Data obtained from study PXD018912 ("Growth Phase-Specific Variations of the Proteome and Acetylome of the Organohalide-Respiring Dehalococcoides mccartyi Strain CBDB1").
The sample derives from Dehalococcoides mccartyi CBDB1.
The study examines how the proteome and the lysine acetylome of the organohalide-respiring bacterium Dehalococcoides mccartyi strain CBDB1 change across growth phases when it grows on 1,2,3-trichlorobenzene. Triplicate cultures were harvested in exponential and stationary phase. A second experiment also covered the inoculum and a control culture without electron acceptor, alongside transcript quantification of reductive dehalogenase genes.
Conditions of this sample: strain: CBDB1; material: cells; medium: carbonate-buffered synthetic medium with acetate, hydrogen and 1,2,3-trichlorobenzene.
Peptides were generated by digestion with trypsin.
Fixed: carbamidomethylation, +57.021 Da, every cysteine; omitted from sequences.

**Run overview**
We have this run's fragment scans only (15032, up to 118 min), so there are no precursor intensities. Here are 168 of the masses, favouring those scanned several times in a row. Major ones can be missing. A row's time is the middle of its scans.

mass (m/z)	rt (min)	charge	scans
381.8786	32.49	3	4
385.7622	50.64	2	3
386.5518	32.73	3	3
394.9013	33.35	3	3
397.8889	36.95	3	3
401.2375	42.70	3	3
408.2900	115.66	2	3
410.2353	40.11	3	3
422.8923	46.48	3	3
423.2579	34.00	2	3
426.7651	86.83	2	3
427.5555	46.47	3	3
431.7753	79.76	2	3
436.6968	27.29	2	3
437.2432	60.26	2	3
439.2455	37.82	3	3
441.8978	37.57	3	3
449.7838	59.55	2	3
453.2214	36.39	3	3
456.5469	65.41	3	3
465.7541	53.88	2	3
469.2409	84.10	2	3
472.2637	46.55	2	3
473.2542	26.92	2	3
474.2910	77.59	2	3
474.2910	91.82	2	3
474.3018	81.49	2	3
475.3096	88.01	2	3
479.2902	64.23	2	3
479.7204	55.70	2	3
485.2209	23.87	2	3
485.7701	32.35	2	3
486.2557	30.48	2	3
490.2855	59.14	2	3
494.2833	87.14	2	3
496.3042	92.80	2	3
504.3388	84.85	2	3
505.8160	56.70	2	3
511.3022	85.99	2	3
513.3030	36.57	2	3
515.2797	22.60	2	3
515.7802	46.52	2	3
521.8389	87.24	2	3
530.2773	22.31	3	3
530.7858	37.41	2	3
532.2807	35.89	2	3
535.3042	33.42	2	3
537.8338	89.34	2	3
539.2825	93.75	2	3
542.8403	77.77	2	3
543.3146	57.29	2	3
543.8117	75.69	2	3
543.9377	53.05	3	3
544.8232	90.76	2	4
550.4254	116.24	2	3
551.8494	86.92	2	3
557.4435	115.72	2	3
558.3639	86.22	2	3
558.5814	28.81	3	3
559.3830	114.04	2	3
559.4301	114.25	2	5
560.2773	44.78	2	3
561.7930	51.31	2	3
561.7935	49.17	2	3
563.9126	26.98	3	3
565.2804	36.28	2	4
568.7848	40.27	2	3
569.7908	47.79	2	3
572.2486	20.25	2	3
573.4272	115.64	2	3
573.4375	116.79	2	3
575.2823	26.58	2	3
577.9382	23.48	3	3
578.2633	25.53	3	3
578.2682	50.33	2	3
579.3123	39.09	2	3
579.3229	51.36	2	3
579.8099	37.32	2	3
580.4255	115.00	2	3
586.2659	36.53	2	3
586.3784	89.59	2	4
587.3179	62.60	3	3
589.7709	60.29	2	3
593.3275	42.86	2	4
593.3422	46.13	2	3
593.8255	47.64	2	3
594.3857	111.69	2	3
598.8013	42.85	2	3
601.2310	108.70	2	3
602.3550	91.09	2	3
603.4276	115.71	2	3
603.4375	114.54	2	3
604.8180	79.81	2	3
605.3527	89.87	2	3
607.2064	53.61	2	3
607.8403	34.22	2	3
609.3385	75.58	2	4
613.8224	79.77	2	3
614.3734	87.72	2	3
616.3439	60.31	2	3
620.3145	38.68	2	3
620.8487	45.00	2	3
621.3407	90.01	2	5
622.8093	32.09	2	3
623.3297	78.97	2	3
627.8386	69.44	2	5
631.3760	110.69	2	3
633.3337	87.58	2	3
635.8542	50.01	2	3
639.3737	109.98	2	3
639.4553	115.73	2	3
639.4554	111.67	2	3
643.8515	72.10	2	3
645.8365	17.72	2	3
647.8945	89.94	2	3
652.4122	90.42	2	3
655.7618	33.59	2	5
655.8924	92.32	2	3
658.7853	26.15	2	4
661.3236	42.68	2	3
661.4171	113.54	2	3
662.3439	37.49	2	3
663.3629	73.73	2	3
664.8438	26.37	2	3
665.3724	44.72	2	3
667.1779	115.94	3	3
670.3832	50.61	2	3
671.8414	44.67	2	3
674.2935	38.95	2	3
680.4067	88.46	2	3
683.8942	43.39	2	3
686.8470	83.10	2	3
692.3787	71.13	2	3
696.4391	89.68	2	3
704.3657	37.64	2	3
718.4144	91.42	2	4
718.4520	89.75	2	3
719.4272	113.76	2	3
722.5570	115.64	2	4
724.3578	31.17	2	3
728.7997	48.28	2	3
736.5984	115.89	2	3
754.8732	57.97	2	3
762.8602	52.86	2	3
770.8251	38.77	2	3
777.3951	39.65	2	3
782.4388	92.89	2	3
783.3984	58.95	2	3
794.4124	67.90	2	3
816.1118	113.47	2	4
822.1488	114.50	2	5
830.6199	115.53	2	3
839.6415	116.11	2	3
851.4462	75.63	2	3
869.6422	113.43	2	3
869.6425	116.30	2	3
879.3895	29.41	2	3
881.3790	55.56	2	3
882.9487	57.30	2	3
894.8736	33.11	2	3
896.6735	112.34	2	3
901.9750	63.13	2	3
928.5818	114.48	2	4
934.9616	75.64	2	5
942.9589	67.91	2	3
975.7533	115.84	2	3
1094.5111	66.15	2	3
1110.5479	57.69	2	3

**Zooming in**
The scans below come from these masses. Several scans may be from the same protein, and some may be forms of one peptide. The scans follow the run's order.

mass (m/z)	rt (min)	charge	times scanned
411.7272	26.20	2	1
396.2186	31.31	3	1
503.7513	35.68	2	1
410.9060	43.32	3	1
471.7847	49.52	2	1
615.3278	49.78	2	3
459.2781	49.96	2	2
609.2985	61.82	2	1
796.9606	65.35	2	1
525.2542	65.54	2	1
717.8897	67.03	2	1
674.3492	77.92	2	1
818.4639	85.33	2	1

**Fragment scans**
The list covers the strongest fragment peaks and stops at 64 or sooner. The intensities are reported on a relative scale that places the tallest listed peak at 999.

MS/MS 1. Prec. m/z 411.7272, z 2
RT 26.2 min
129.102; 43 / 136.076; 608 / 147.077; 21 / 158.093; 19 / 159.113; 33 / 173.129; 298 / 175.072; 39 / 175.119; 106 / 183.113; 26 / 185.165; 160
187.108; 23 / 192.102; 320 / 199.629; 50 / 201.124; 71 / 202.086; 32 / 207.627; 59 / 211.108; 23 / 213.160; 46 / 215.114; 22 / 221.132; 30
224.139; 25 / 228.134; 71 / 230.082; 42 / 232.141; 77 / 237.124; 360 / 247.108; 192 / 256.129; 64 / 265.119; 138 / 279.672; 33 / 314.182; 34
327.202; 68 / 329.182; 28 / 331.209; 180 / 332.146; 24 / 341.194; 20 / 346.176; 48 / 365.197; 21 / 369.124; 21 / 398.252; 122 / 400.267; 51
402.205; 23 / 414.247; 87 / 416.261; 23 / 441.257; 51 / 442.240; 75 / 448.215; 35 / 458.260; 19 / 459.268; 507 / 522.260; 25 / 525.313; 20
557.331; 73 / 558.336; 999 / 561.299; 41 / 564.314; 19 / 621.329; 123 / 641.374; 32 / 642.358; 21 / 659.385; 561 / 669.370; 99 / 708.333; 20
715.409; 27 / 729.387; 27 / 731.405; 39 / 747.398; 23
Proposed peptide: YTVQVGR - very strong
Protein: Adenylosuccinate lyase (purB, A0A916KMD7)
Ions assigned: 558.336 [y(5)], 136.076 [Imm-Y], 659.385 [y(6)], 459.268 [y(4)], 237.124 [a(2)], 173.129 [int. TV-CO], 247.108 [b(2)-H2O], 331.209 [y(3)], 265.119 [b(2)], 175.119 [y(1)], 232.141 [y(2)], 442.240 [y(4)-NH3], 228.134 [int. VQ], 201.124 [int. TV], 327.202 [int. VQV], 441.257 [y(4)-H2O], 346.176 [b(3)-H2O], 314.182 [y(3)-NH3], 279.672 [y(5)++], 641.374 [y(6)-H2O], 329.182 [int. TVQ], 183.113 [int. TV-H2O], 215.114 [y(2)-NH3], 642.358 [y(6)-NH3], 158.093 [y(1)-NH3]

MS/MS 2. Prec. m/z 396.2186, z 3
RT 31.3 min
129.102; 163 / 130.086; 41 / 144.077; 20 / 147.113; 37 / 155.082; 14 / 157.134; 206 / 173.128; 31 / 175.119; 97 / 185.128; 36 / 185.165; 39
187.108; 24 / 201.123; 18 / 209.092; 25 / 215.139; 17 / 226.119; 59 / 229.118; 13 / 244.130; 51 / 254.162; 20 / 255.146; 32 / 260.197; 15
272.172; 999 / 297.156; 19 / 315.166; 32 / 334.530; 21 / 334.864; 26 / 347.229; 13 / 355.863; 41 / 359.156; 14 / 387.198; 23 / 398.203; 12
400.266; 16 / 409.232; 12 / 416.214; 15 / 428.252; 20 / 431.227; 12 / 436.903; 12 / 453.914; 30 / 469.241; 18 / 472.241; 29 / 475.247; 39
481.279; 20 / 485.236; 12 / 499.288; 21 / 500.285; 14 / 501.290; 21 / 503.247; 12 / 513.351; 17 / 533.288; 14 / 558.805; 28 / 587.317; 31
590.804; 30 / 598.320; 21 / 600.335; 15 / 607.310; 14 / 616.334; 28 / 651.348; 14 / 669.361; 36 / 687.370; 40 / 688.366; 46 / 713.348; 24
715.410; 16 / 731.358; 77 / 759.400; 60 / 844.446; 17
Proposed peptide: ALDKATSIDPR - weak or ALDKATSLDPR - weak
I/L variants: identical fragment masses.
Protein: Imidazoleglycerol-phosphate dehydratase (hisB, Q3ZXL9)
Ions assigned, taking the likeliest candidate: 272.172 [y(2)], 157.134 [a(2)], 175.119 [y(1)], 759.400 [y(7)], 244.130 [int. DK], 688.366 [y(6)], 687.370 [b(7)], 185.128 [b(2)], 669.361 [b(7)-H2O], 315.166 [int. DKA], 255.146 [y(2)-NH3], 173.128 [int. SI-CO], 587.317 [y(5)], 387.198 [y(3)], 499.288 [b(5)], 428.252 [b(4)], 254.162 [y(2)-H2O], 481.279 [b(5)-H2O], 201.123 [int. SI], 416.214 [int. DKAT], 600.335 [b(6)], 500.285 [y(4)], 229.118 [int. LD]

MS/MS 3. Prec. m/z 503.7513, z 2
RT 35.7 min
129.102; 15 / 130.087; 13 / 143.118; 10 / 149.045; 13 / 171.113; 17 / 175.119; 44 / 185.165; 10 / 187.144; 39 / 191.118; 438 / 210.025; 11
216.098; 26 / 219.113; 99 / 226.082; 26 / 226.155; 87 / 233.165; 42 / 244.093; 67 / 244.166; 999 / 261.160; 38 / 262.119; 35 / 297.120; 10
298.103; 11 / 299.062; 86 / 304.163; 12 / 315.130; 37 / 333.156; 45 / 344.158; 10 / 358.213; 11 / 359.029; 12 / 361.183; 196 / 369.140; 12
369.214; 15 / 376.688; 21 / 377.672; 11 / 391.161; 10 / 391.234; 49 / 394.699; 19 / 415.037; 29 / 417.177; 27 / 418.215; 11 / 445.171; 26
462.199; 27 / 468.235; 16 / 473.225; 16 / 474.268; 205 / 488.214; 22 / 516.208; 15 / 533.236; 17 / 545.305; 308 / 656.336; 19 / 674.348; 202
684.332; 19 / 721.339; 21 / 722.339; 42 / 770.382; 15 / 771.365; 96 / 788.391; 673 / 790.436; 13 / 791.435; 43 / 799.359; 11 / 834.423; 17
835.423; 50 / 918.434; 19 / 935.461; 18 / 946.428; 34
Proposed peptide: AFNEALGER - very strong
Protein: Imidazoleglycerol-phosphate dehydratase (hisB, Q3ZXL9)
Ions assigned: 788.391 [y(7)], 191.118 [a(2)], 545.305 [y(5)], 474.268 [y(4)], 674.348 [y(6)], 361.183 [y(3)], 219.113 [b(2)], 771.365 [y(7)-NH3], 244.093 [int. NE], 333.156 [b(3)], 175.119 [y(1)], 315.130 [int. NEA], 262.119 [int. FN], 462.199 [b(4)], 226.082 [int. NE-H2O], 216.098 [int. NE-CO], 445.171 [b(4)-NH3], 656.336 [y(6)-H2O], 918.434 [y(8)-NH3], 394.699 [y(7)++], 935.461 [y(8)], 171.113 [int. LG], 533.236 [b(5)], 468.235 [y(8)++], 770.382 [y(7)-H2O], 516.208 [b(5)-NH3], 304.163 [y(2)], 297.120 [int. NEA-H2O], 143.118 [int. LG-CO], 344.158 [y(3)-NH3], 391.161 [int. FNE]

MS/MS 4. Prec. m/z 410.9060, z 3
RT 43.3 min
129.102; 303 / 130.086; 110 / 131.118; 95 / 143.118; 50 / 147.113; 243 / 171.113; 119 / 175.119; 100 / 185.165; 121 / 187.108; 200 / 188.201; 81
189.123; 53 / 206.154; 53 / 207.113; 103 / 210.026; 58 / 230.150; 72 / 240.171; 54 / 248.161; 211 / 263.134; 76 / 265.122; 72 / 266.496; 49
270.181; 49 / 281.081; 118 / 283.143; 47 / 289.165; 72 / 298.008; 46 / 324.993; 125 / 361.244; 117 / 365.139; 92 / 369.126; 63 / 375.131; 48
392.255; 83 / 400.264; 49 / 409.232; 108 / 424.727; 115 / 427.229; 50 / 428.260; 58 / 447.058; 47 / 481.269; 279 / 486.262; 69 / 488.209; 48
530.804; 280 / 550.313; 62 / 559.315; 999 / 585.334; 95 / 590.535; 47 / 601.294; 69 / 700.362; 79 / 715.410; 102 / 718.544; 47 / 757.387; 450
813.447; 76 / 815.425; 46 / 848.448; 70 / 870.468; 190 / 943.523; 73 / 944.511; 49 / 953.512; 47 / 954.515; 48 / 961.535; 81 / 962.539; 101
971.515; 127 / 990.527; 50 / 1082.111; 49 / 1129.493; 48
Proposed peptide: LGVISREDITK - weak or IGVISREDITK - weak
I/L variants: identical fragment masses.
Protein: Adenylosuccinate lyase (purB, A0A916KMD7)
Ions assigned, taking the likeliest candidate: 559.315 [y(10)++], 129.102 [y(1)-H2O], 530.804 [y(9)++], 481.269 [y(8)++], 147.113 [y(1)], 248.161 [y(2)], 870.468 [b(8)], 171.113 [b(2)], 361.244 [y(3)], 424.727 [y(7)++], 130.086 [y(1)-NH3], 961.535 [y(8)], 943.523 [y(8)-H2O], 230.150 [y(2)-H2O], 848.448 [y(7)], 550.313 [y(10)-H2O++], 427.229 [b(8)-NH3++], 143.118 [a(2)], 944.511 [y(8)-NH3], 270.181 [b(3)], 488.209 [int. SRED]

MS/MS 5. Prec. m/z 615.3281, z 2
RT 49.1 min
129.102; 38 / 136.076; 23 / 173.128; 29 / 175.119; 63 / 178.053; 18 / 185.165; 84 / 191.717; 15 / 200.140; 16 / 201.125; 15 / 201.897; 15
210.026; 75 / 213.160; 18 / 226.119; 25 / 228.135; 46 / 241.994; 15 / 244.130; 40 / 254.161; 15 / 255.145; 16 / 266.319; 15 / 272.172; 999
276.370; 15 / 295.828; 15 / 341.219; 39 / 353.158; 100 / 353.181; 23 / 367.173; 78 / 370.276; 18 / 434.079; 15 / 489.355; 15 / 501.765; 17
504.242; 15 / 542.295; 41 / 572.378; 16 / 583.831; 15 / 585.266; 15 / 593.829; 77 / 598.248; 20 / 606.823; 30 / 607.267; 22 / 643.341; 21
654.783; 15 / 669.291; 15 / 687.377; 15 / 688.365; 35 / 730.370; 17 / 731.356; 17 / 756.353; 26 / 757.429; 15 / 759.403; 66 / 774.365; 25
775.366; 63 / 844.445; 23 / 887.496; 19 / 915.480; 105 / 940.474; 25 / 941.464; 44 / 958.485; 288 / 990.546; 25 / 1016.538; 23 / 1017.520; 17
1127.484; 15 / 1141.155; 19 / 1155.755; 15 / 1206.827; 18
Proposed peptide: (+43.01)-ALDKATSIDPR - weak or (+43.01)-ALDKATSLDPR - weak
I/L variants: identical fragment masses.
Protein: Imidazoleglycerol-phosphate dehydratase (hisB, Q3ZXL9)
Ions assigned, taking the likeliest candidate: 272.172 [y(2)], 958.485 [b(9)], 759.403 [y(7)], 175.119 [y(1)], 228.135 [b(2)], 941.464 [b(9)-NH3], 542.295 [b(5)], 244.130 [int. DK], 688.365 [y(6)], 173.128 [int. SI-CO], 940.474 [b(9)-H2O], 643.341 [b(6)], 887.496 [y(8)], 501.765 [y(9)++], 730.370 [b(7)], 200.140 [a(2)], 255.145 [y(2)-NH3], 254.161 [y(2)-H2O], 201.125 [int. SI]

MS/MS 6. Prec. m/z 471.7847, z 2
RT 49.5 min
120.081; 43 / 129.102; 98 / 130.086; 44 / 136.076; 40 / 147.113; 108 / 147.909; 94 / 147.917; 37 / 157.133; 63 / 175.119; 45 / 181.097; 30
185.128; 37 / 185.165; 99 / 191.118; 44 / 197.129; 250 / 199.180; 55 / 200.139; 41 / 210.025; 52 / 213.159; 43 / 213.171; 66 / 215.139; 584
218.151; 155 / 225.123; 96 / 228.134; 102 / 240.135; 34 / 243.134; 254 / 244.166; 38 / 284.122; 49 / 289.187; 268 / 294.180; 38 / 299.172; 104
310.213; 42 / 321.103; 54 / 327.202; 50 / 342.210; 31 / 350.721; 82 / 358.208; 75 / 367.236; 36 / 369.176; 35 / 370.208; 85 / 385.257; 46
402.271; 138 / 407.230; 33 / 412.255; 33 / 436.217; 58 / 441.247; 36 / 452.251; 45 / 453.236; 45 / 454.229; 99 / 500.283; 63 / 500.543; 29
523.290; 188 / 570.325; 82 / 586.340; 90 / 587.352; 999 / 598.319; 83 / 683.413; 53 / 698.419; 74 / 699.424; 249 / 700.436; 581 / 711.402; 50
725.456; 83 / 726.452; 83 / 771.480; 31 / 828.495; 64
Proposed peptide: ELINALAAK - very strong
Protein: Adenylosuccinate lyase (purB, A0A916KMD7)
Ions assigned: 587.352 [y(6)], 215.139 [a(2)], 700.436 [y(7)], 289.187 [y(3)], 243.134 [b(2)], 523.290 [b(5)-H2O], 218.151 [y(2)], 402.271 [y(4)], 147.113 [y(1)], 299.172 [int. INA], 228.134 [int. IN], 129.102 [y(1)-H2O], 225.123 [b(2)-H2O], 370.208 [int. NALA], 570.325 [y(6)-NH3], 350.721 [y(7)++], 157.133 [int. AL-CO], 683.413 [y(7)-NH3], 327.202 [int. ALAA], 452.251 [b(4)-H2O], 453.236 [b(4)-NH3], 130.086 [y(1)-NH3], 200.139 [y(2)-H2O], 294.180 [y(6)++], 185.128 [int. AL], 412.255 [int. LINA], 342.210 [y(7)-NH3++]

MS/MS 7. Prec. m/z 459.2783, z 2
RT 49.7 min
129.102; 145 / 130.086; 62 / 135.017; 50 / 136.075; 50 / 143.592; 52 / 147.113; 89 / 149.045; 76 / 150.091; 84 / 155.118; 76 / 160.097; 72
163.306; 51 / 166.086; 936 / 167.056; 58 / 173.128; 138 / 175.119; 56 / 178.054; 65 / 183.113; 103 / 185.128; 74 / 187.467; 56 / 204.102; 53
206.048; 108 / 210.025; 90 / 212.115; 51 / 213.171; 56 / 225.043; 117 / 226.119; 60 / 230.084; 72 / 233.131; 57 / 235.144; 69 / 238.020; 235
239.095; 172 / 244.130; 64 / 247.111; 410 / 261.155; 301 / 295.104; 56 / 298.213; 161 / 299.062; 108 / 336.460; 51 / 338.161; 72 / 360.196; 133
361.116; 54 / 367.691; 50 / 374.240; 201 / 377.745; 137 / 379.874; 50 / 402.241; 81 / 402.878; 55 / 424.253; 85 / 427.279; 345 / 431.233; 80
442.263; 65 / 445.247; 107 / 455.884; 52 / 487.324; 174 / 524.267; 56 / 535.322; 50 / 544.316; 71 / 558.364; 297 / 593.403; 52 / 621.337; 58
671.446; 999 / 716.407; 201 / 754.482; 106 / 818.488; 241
Proposed peptide: VM(+15.99)LALINK - very strong
Protein: Adenylosuccinate lyase (purB, A0A916KMD7)
Ions assigned: 671.446 [y(6)], 247.111 [b(2)], 427.279 [parent-CH4SO++], 261.155 [y(2)], 558.364 [y(5)], 818.488 [y(7)], 374.240 [y(3)], 487.324 [y(4)], 298.213 [int. LAL], 129.102 [y(1)-H2O], 360.196 [b(3)], 445.247 [int. M(+15.99)LAL], 754.482 [y(7)-CH4SO], 183.113 [b(2)-CH4SO], 147.113 [y(1)], 431.233 [b(4)], 544.316 [b(5)], 244.130 [y(2)-NH3], 130.086 [y(1)-NH3], 593.403 [b(6)-CH4SO]

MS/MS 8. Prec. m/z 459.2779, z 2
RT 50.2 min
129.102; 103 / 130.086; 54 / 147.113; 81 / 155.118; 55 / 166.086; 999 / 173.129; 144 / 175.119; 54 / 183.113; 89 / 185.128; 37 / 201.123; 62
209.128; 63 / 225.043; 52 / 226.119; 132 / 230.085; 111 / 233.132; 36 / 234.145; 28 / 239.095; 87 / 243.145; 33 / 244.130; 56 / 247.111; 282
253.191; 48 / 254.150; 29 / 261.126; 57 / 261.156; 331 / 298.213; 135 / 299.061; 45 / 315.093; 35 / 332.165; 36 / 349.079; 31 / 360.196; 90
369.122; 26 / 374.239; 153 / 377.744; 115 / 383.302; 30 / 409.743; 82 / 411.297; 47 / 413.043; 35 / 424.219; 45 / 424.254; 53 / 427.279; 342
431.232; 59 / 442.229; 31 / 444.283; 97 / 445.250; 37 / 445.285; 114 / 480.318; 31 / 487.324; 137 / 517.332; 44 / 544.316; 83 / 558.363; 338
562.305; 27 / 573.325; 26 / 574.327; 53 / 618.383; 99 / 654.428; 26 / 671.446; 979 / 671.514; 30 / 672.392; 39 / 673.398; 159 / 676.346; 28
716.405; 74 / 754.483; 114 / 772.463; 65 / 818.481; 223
Same precursor as scan 7. The peaks in common include that scan's b(5), y(1), y(2), y(3), y(4), y(5), y(6) and y(7).
Proposed peptide: VM(+15.99)LALINK - very strong
Protein: Adenylosuccinate lyase (purB, A0A916KMD7)
Ions assigned: 671.446 [y(6)], 427.279 [parent-CH4SO++], 558.363 [y(5)], 261.156 [y(2)], 247.111 [b(2)], 818.481 [y(7)], 374.239 [y(3)], 487.324 [y(4)], 298.213 [int. LAL], 377.744 [y(7)-CH4SO++], 754.483 [y(7)-CH4SO], 129.102 [y(1)-H2O], 360.196 [b(3)], 183.113 [b(2)-CH4SO], 544.316 [b(5)], 409.743 [y(7)++], 147.113 [y(1)], 431.232 [b(4)], 261.126 [int. M(+15.99)L], 244.130 [y(2)-NH3], 130.086 [y(1)-NH3], 411.297 [int. LALI], 445.250 [int. M(+15.99)LAL], 185.128 [int. LA], 233.132 [int. M(+15.99)L-CO], 332.165 [int. M(+15.99)LA], 243.145 [y(2)-H2O], 480.318 [b(5)-CH4SO]

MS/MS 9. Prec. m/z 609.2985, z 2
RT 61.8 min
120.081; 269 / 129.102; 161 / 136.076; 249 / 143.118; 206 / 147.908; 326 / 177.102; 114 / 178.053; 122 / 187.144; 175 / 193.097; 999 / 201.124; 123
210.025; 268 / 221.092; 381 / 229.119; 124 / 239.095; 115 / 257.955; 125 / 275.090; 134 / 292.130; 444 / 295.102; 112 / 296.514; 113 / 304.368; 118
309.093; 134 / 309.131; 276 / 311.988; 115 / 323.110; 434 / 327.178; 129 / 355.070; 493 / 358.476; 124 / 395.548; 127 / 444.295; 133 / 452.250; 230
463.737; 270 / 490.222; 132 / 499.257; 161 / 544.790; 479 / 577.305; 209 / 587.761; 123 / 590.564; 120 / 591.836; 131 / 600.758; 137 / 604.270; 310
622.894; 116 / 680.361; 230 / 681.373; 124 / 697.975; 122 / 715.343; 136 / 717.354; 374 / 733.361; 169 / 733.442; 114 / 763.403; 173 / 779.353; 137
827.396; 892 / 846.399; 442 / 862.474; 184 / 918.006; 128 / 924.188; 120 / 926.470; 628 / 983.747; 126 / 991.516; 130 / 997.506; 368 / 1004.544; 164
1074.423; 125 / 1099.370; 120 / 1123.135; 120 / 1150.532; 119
Proposed peptide: GYAVM(+15.99)DLSFAK - very strong
Protein: Imidazoleglycerol-phosphate dehydratase (hisB, Q3ZXL9)
Ions assigned: 193.097 [a(2)], 827.396 [y(7)], 926.470 [y(8)], 292.130 [b(3)], 221.092 [b(2)], 997.506 [y(9)], 463.737 [y(8)++], 120.081 [Imm-F], 136.076 [Imm-Y], 452.250 [y(4)], 680.361 [y(6)], 862.474 [y(8)-CH4SO], 763.403 [y(7)-CH4SO], 499.257 [y(9)++], 129.102 [y(1)-H2O], 201.124 [y(2)-NH3]
Apparently also in the isolation window: LM(+15.99)GASTVGFVEINDNNK [z=3] - 490.222 [y(4)], 604.270 [y(5)], 717.354 [y(6)], 846.399 [y(7)]

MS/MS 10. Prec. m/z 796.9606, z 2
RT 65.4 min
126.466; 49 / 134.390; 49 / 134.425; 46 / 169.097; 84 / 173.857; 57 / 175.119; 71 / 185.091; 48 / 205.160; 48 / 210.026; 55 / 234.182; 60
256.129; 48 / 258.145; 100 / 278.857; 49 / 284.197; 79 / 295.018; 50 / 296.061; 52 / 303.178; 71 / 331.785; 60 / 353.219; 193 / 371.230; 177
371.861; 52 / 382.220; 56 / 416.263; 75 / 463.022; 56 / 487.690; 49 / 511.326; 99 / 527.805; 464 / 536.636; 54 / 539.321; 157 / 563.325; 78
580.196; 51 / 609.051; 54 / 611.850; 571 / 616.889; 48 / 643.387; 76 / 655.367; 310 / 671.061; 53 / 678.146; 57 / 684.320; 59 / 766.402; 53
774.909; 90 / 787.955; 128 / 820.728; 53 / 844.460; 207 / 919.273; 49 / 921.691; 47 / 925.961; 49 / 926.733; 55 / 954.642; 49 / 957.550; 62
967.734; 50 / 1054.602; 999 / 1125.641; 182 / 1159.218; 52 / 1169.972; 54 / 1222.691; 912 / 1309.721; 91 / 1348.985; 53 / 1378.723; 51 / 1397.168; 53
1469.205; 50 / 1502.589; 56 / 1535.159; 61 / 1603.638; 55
Proposed peptide: LGLSPAPISNQVIQR - very strong
Protein: Adenylosuccinate lyase (purB, A0A916KMD7)
Ions assigned: 1054.602 [y(9)], 1222.691 [y(11)], 611.850 [y(11)++], 527.805 [y(9)++], 655.367 [y(12)++], 844.460 [y(7)], 353.219 [b(4)-H2O], 1125.641 [y(10)], 371.230 [b(4)], 539.321 [b(6)], 787.955 [parent-H2O++], 258.145 [int. GLS], 511.326 [a(6)], 1309.721 [y(12)], 169.097 [int. PA], 284.197 [b(3)], 563.325 [y(10)++], 643.387 [y(5)], 416.263 [y(3)], 175.119 [y(1)], 303.178 [y(2)], 957.550 [y(8)], 185.091 [int. SP], 256.129 [int. SPA]

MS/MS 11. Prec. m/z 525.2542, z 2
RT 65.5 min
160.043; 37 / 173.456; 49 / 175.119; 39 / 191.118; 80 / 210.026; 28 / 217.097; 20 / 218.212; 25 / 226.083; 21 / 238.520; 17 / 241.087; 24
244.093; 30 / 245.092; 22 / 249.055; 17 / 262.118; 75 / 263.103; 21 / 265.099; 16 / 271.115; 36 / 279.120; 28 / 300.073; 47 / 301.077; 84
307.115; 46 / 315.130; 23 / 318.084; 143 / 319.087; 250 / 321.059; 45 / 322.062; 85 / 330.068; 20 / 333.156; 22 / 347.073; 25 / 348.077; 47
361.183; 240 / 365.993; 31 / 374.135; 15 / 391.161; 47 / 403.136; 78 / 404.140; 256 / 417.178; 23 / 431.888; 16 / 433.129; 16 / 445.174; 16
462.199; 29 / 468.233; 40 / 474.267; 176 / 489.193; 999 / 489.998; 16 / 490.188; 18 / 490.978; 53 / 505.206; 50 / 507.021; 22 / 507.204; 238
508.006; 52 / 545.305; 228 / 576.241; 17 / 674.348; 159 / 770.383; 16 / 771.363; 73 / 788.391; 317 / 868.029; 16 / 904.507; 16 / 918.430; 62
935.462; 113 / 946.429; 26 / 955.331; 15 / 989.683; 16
Against scan 3, this peptide measures about 43.01 Da heavier. The peaks in common include scan 3's y(1), y(3), y(4), y(5), y(6), y(7), y(8) and y(8)++. Shifted by that mass: that scan's b(2) to 262.118, b(4) to 505.206, b(5) to 576.241.
Proposed peptide: (+43.01)-AFNEALGER - strong
Protein: Imidazoleglycerol-phosphate dehydratase (hisB, Q3ZXL9)
Ions assigned: 788.391 [y(7)], 361.183 [y(3)], 545.305 [y(5)], 474.267 [y(4)], 674.348 [y(6)], 935.462 [y(8)], 262.118 [b(2)], 771.363 [y(7)-NH3], 918.430 [y(8)-NH3], 505.206 [b(4)], 391.161 [int. FNE], 468.233 [y(8)++], 175.119 [y(1)], 462.199 [int. FNEA], 315.130 [int. NEA], 576.241 [b(5)], 770.383 [y(7)-H2O]

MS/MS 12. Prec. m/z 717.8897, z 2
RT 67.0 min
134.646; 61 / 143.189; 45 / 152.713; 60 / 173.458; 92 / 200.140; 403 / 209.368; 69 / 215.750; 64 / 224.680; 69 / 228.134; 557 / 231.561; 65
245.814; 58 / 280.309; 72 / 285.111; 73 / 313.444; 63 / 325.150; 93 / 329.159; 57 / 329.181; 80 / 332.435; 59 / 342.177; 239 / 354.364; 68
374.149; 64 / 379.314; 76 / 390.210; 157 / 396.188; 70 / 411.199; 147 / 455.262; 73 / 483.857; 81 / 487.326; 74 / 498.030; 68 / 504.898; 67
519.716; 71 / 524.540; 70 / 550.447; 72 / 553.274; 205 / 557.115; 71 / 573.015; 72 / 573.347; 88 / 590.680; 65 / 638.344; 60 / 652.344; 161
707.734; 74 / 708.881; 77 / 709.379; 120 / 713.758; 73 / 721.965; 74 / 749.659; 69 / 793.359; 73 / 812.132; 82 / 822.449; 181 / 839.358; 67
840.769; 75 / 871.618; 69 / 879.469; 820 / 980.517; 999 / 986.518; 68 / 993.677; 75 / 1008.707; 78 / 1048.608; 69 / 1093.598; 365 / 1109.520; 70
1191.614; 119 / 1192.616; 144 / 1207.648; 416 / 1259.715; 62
Proposed peptide: NLNLTGGLVYSQR - very strong
Protein: Adenylosuccinate lyase (purB, A0A916KMD7)
Ions assigned: 980.517 [y(9)], 879.469 [y(8)], 228.134 [b(2)], 1207.648 [y(11)], 200.140 [a(2)], 1093.598 [y(10)], 342.177 [b(3)], 553.274 [y(4)], 822.449 [y(7)], 652.344 [y(5)], 390.210 [y(3)], 709.379 [parent-NH3++], 325.150 [b(3)-NH3], 329.181 [int. NLT], 708.881 [parent-H2O++], 455.262 [b(4)]

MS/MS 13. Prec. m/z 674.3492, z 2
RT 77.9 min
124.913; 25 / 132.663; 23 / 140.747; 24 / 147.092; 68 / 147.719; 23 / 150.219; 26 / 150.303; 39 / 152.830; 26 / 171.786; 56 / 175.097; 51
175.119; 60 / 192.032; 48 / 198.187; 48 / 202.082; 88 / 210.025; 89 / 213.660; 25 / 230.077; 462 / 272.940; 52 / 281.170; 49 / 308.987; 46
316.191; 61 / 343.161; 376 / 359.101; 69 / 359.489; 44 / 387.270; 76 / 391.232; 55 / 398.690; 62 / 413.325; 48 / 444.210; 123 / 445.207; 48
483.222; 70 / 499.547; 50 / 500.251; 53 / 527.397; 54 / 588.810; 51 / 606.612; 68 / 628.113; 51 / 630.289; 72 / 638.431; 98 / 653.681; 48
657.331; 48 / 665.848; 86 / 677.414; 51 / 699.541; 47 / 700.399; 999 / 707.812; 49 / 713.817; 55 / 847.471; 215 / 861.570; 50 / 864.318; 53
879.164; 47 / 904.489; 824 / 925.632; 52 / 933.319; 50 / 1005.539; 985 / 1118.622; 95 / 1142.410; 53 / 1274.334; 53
Proposed peptide: NDLTGFPTDLVR - very strong
Protein: Imidazoleglycerol-phosphate dehydratase (hisB, Q3ZXL9)
Ions assigned: 700.399 [y(6)], 1005.539 [y(9)], 904.489 [y(8)], 230.077 [b(2)], 343.161 [b(3)], 847.471 [y(7)], 444.210 [b(4)], 1118.622 [y(10)], 202.082 [a(2)], 387.270 [y(3)], 630.289 [b(6)-H2O], 483.222 [b(5)-H2O], 175.119 [y(1)]

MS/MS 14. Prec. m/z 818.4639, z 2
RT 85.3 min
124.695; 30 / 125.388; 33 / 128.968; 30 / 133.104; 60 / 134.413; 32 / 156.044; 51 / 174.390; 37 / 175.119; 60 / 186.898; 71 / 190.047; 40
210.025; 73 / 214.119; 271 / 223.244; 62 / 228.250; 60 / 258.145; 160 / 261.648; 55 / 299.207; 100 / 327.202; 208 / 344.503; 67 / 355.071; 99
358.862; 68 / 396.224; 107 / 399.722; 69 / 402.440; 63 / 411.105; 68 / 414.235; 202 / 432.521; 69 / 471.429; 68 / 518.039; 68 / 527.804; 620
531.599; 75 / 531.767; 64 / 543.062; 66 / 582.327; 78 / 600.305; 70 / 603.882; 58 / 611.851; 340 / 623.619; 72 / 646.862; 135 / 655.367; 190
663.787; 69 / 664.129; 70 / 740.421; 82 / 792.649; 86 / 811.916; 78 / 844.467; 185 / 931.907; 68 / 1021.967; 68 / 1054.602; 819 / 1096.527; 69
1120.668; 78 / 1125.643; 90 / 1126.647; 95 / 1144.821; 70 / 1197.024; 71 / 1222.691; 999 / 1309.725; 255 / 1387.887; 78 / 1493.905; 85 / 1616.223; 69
Against scan 10, the neutral mass is about 43.01 Da heavier. Shared peaks include scan 10's y(7), y(9), y(9)++, y(10), y(11), y(11)++, y(12) and y(12)++. Shifted by that mass: that scan's b(3) to 327.202, b(4) to 414.235, b(6) to 582.327.
Proposed peptide: (+43.01)-LGLSPAPISNQVIQR - strong
Protein: Adenylosuccinate lyase (purB, A0A916KMD7)
Ions assigned: 1222.691 [y(11)], 1054.602 [y(9)], 527.804 [y(9)++], 611.851 [y(11)++], 214.119 [b(2)], 1309.725 [y(12)], 327.202 [b(3)], 414.235 [b(4)], 655.367 [y(12)++], 844.467 [y(7)], 258.145 [int. GLS], 396.224 [b(4)-H2O], 299.207 [a(3)], 1126.647 [y(10) isotope], 1125.643 [y(10)], 740.421 [y(14)++], 582.327 [b(6)], 175.119 [y(1)]

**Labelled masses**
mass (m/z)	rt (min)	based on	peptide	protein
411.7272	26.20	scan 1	YTVQVGR	purB
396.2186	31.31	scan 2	ALDKATSIDPR (I or L uncertain)	hisB
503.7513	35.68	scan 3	AFNEALGER	hisB
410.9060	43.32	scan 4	LGVISREDITK (I or L uncertain)	purB
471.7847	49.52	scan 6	ELINALAAK	purB
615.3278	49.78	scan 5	(+43.01)-ALDKATSIDPR (I or L uncertain)	hisB
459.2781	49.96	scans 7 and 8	VM(+15.99)LALINK	purB
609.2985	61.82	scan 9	GYAVM(+15.99)DLSFAK	hisB
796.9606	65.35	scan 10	LGLSPAPISNQVIQR	purB
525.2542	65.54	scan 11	(+43.01)-AFNEALGER	hisB
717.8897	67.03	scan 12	NLNLTGGLVYSQR	purB
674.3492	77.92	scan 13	NDLTGFPTDLVR	hisB
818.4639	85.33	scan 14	(+43.01)-LGLSPAPISNQVIQR	purB

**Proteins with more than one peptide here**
- Scans 1, 4, 6, 7, 8, 10, 12 and 14: 6 peptides of Adenylosuccinate lyase (purB, A0A916KMD7). These scans cover residues 37-47, 118-126, 132-138, 201-215 and 343-363 of its 451 residues.
- Scans 2, 3, 5, 9, 11 and 13: 4 peptides of Imidazoleglycerol-phosphate dehydratase (hisB, Q3ZXL9). These scans cover residues 76-84, 112-134 and 172-182 of its 196 residues.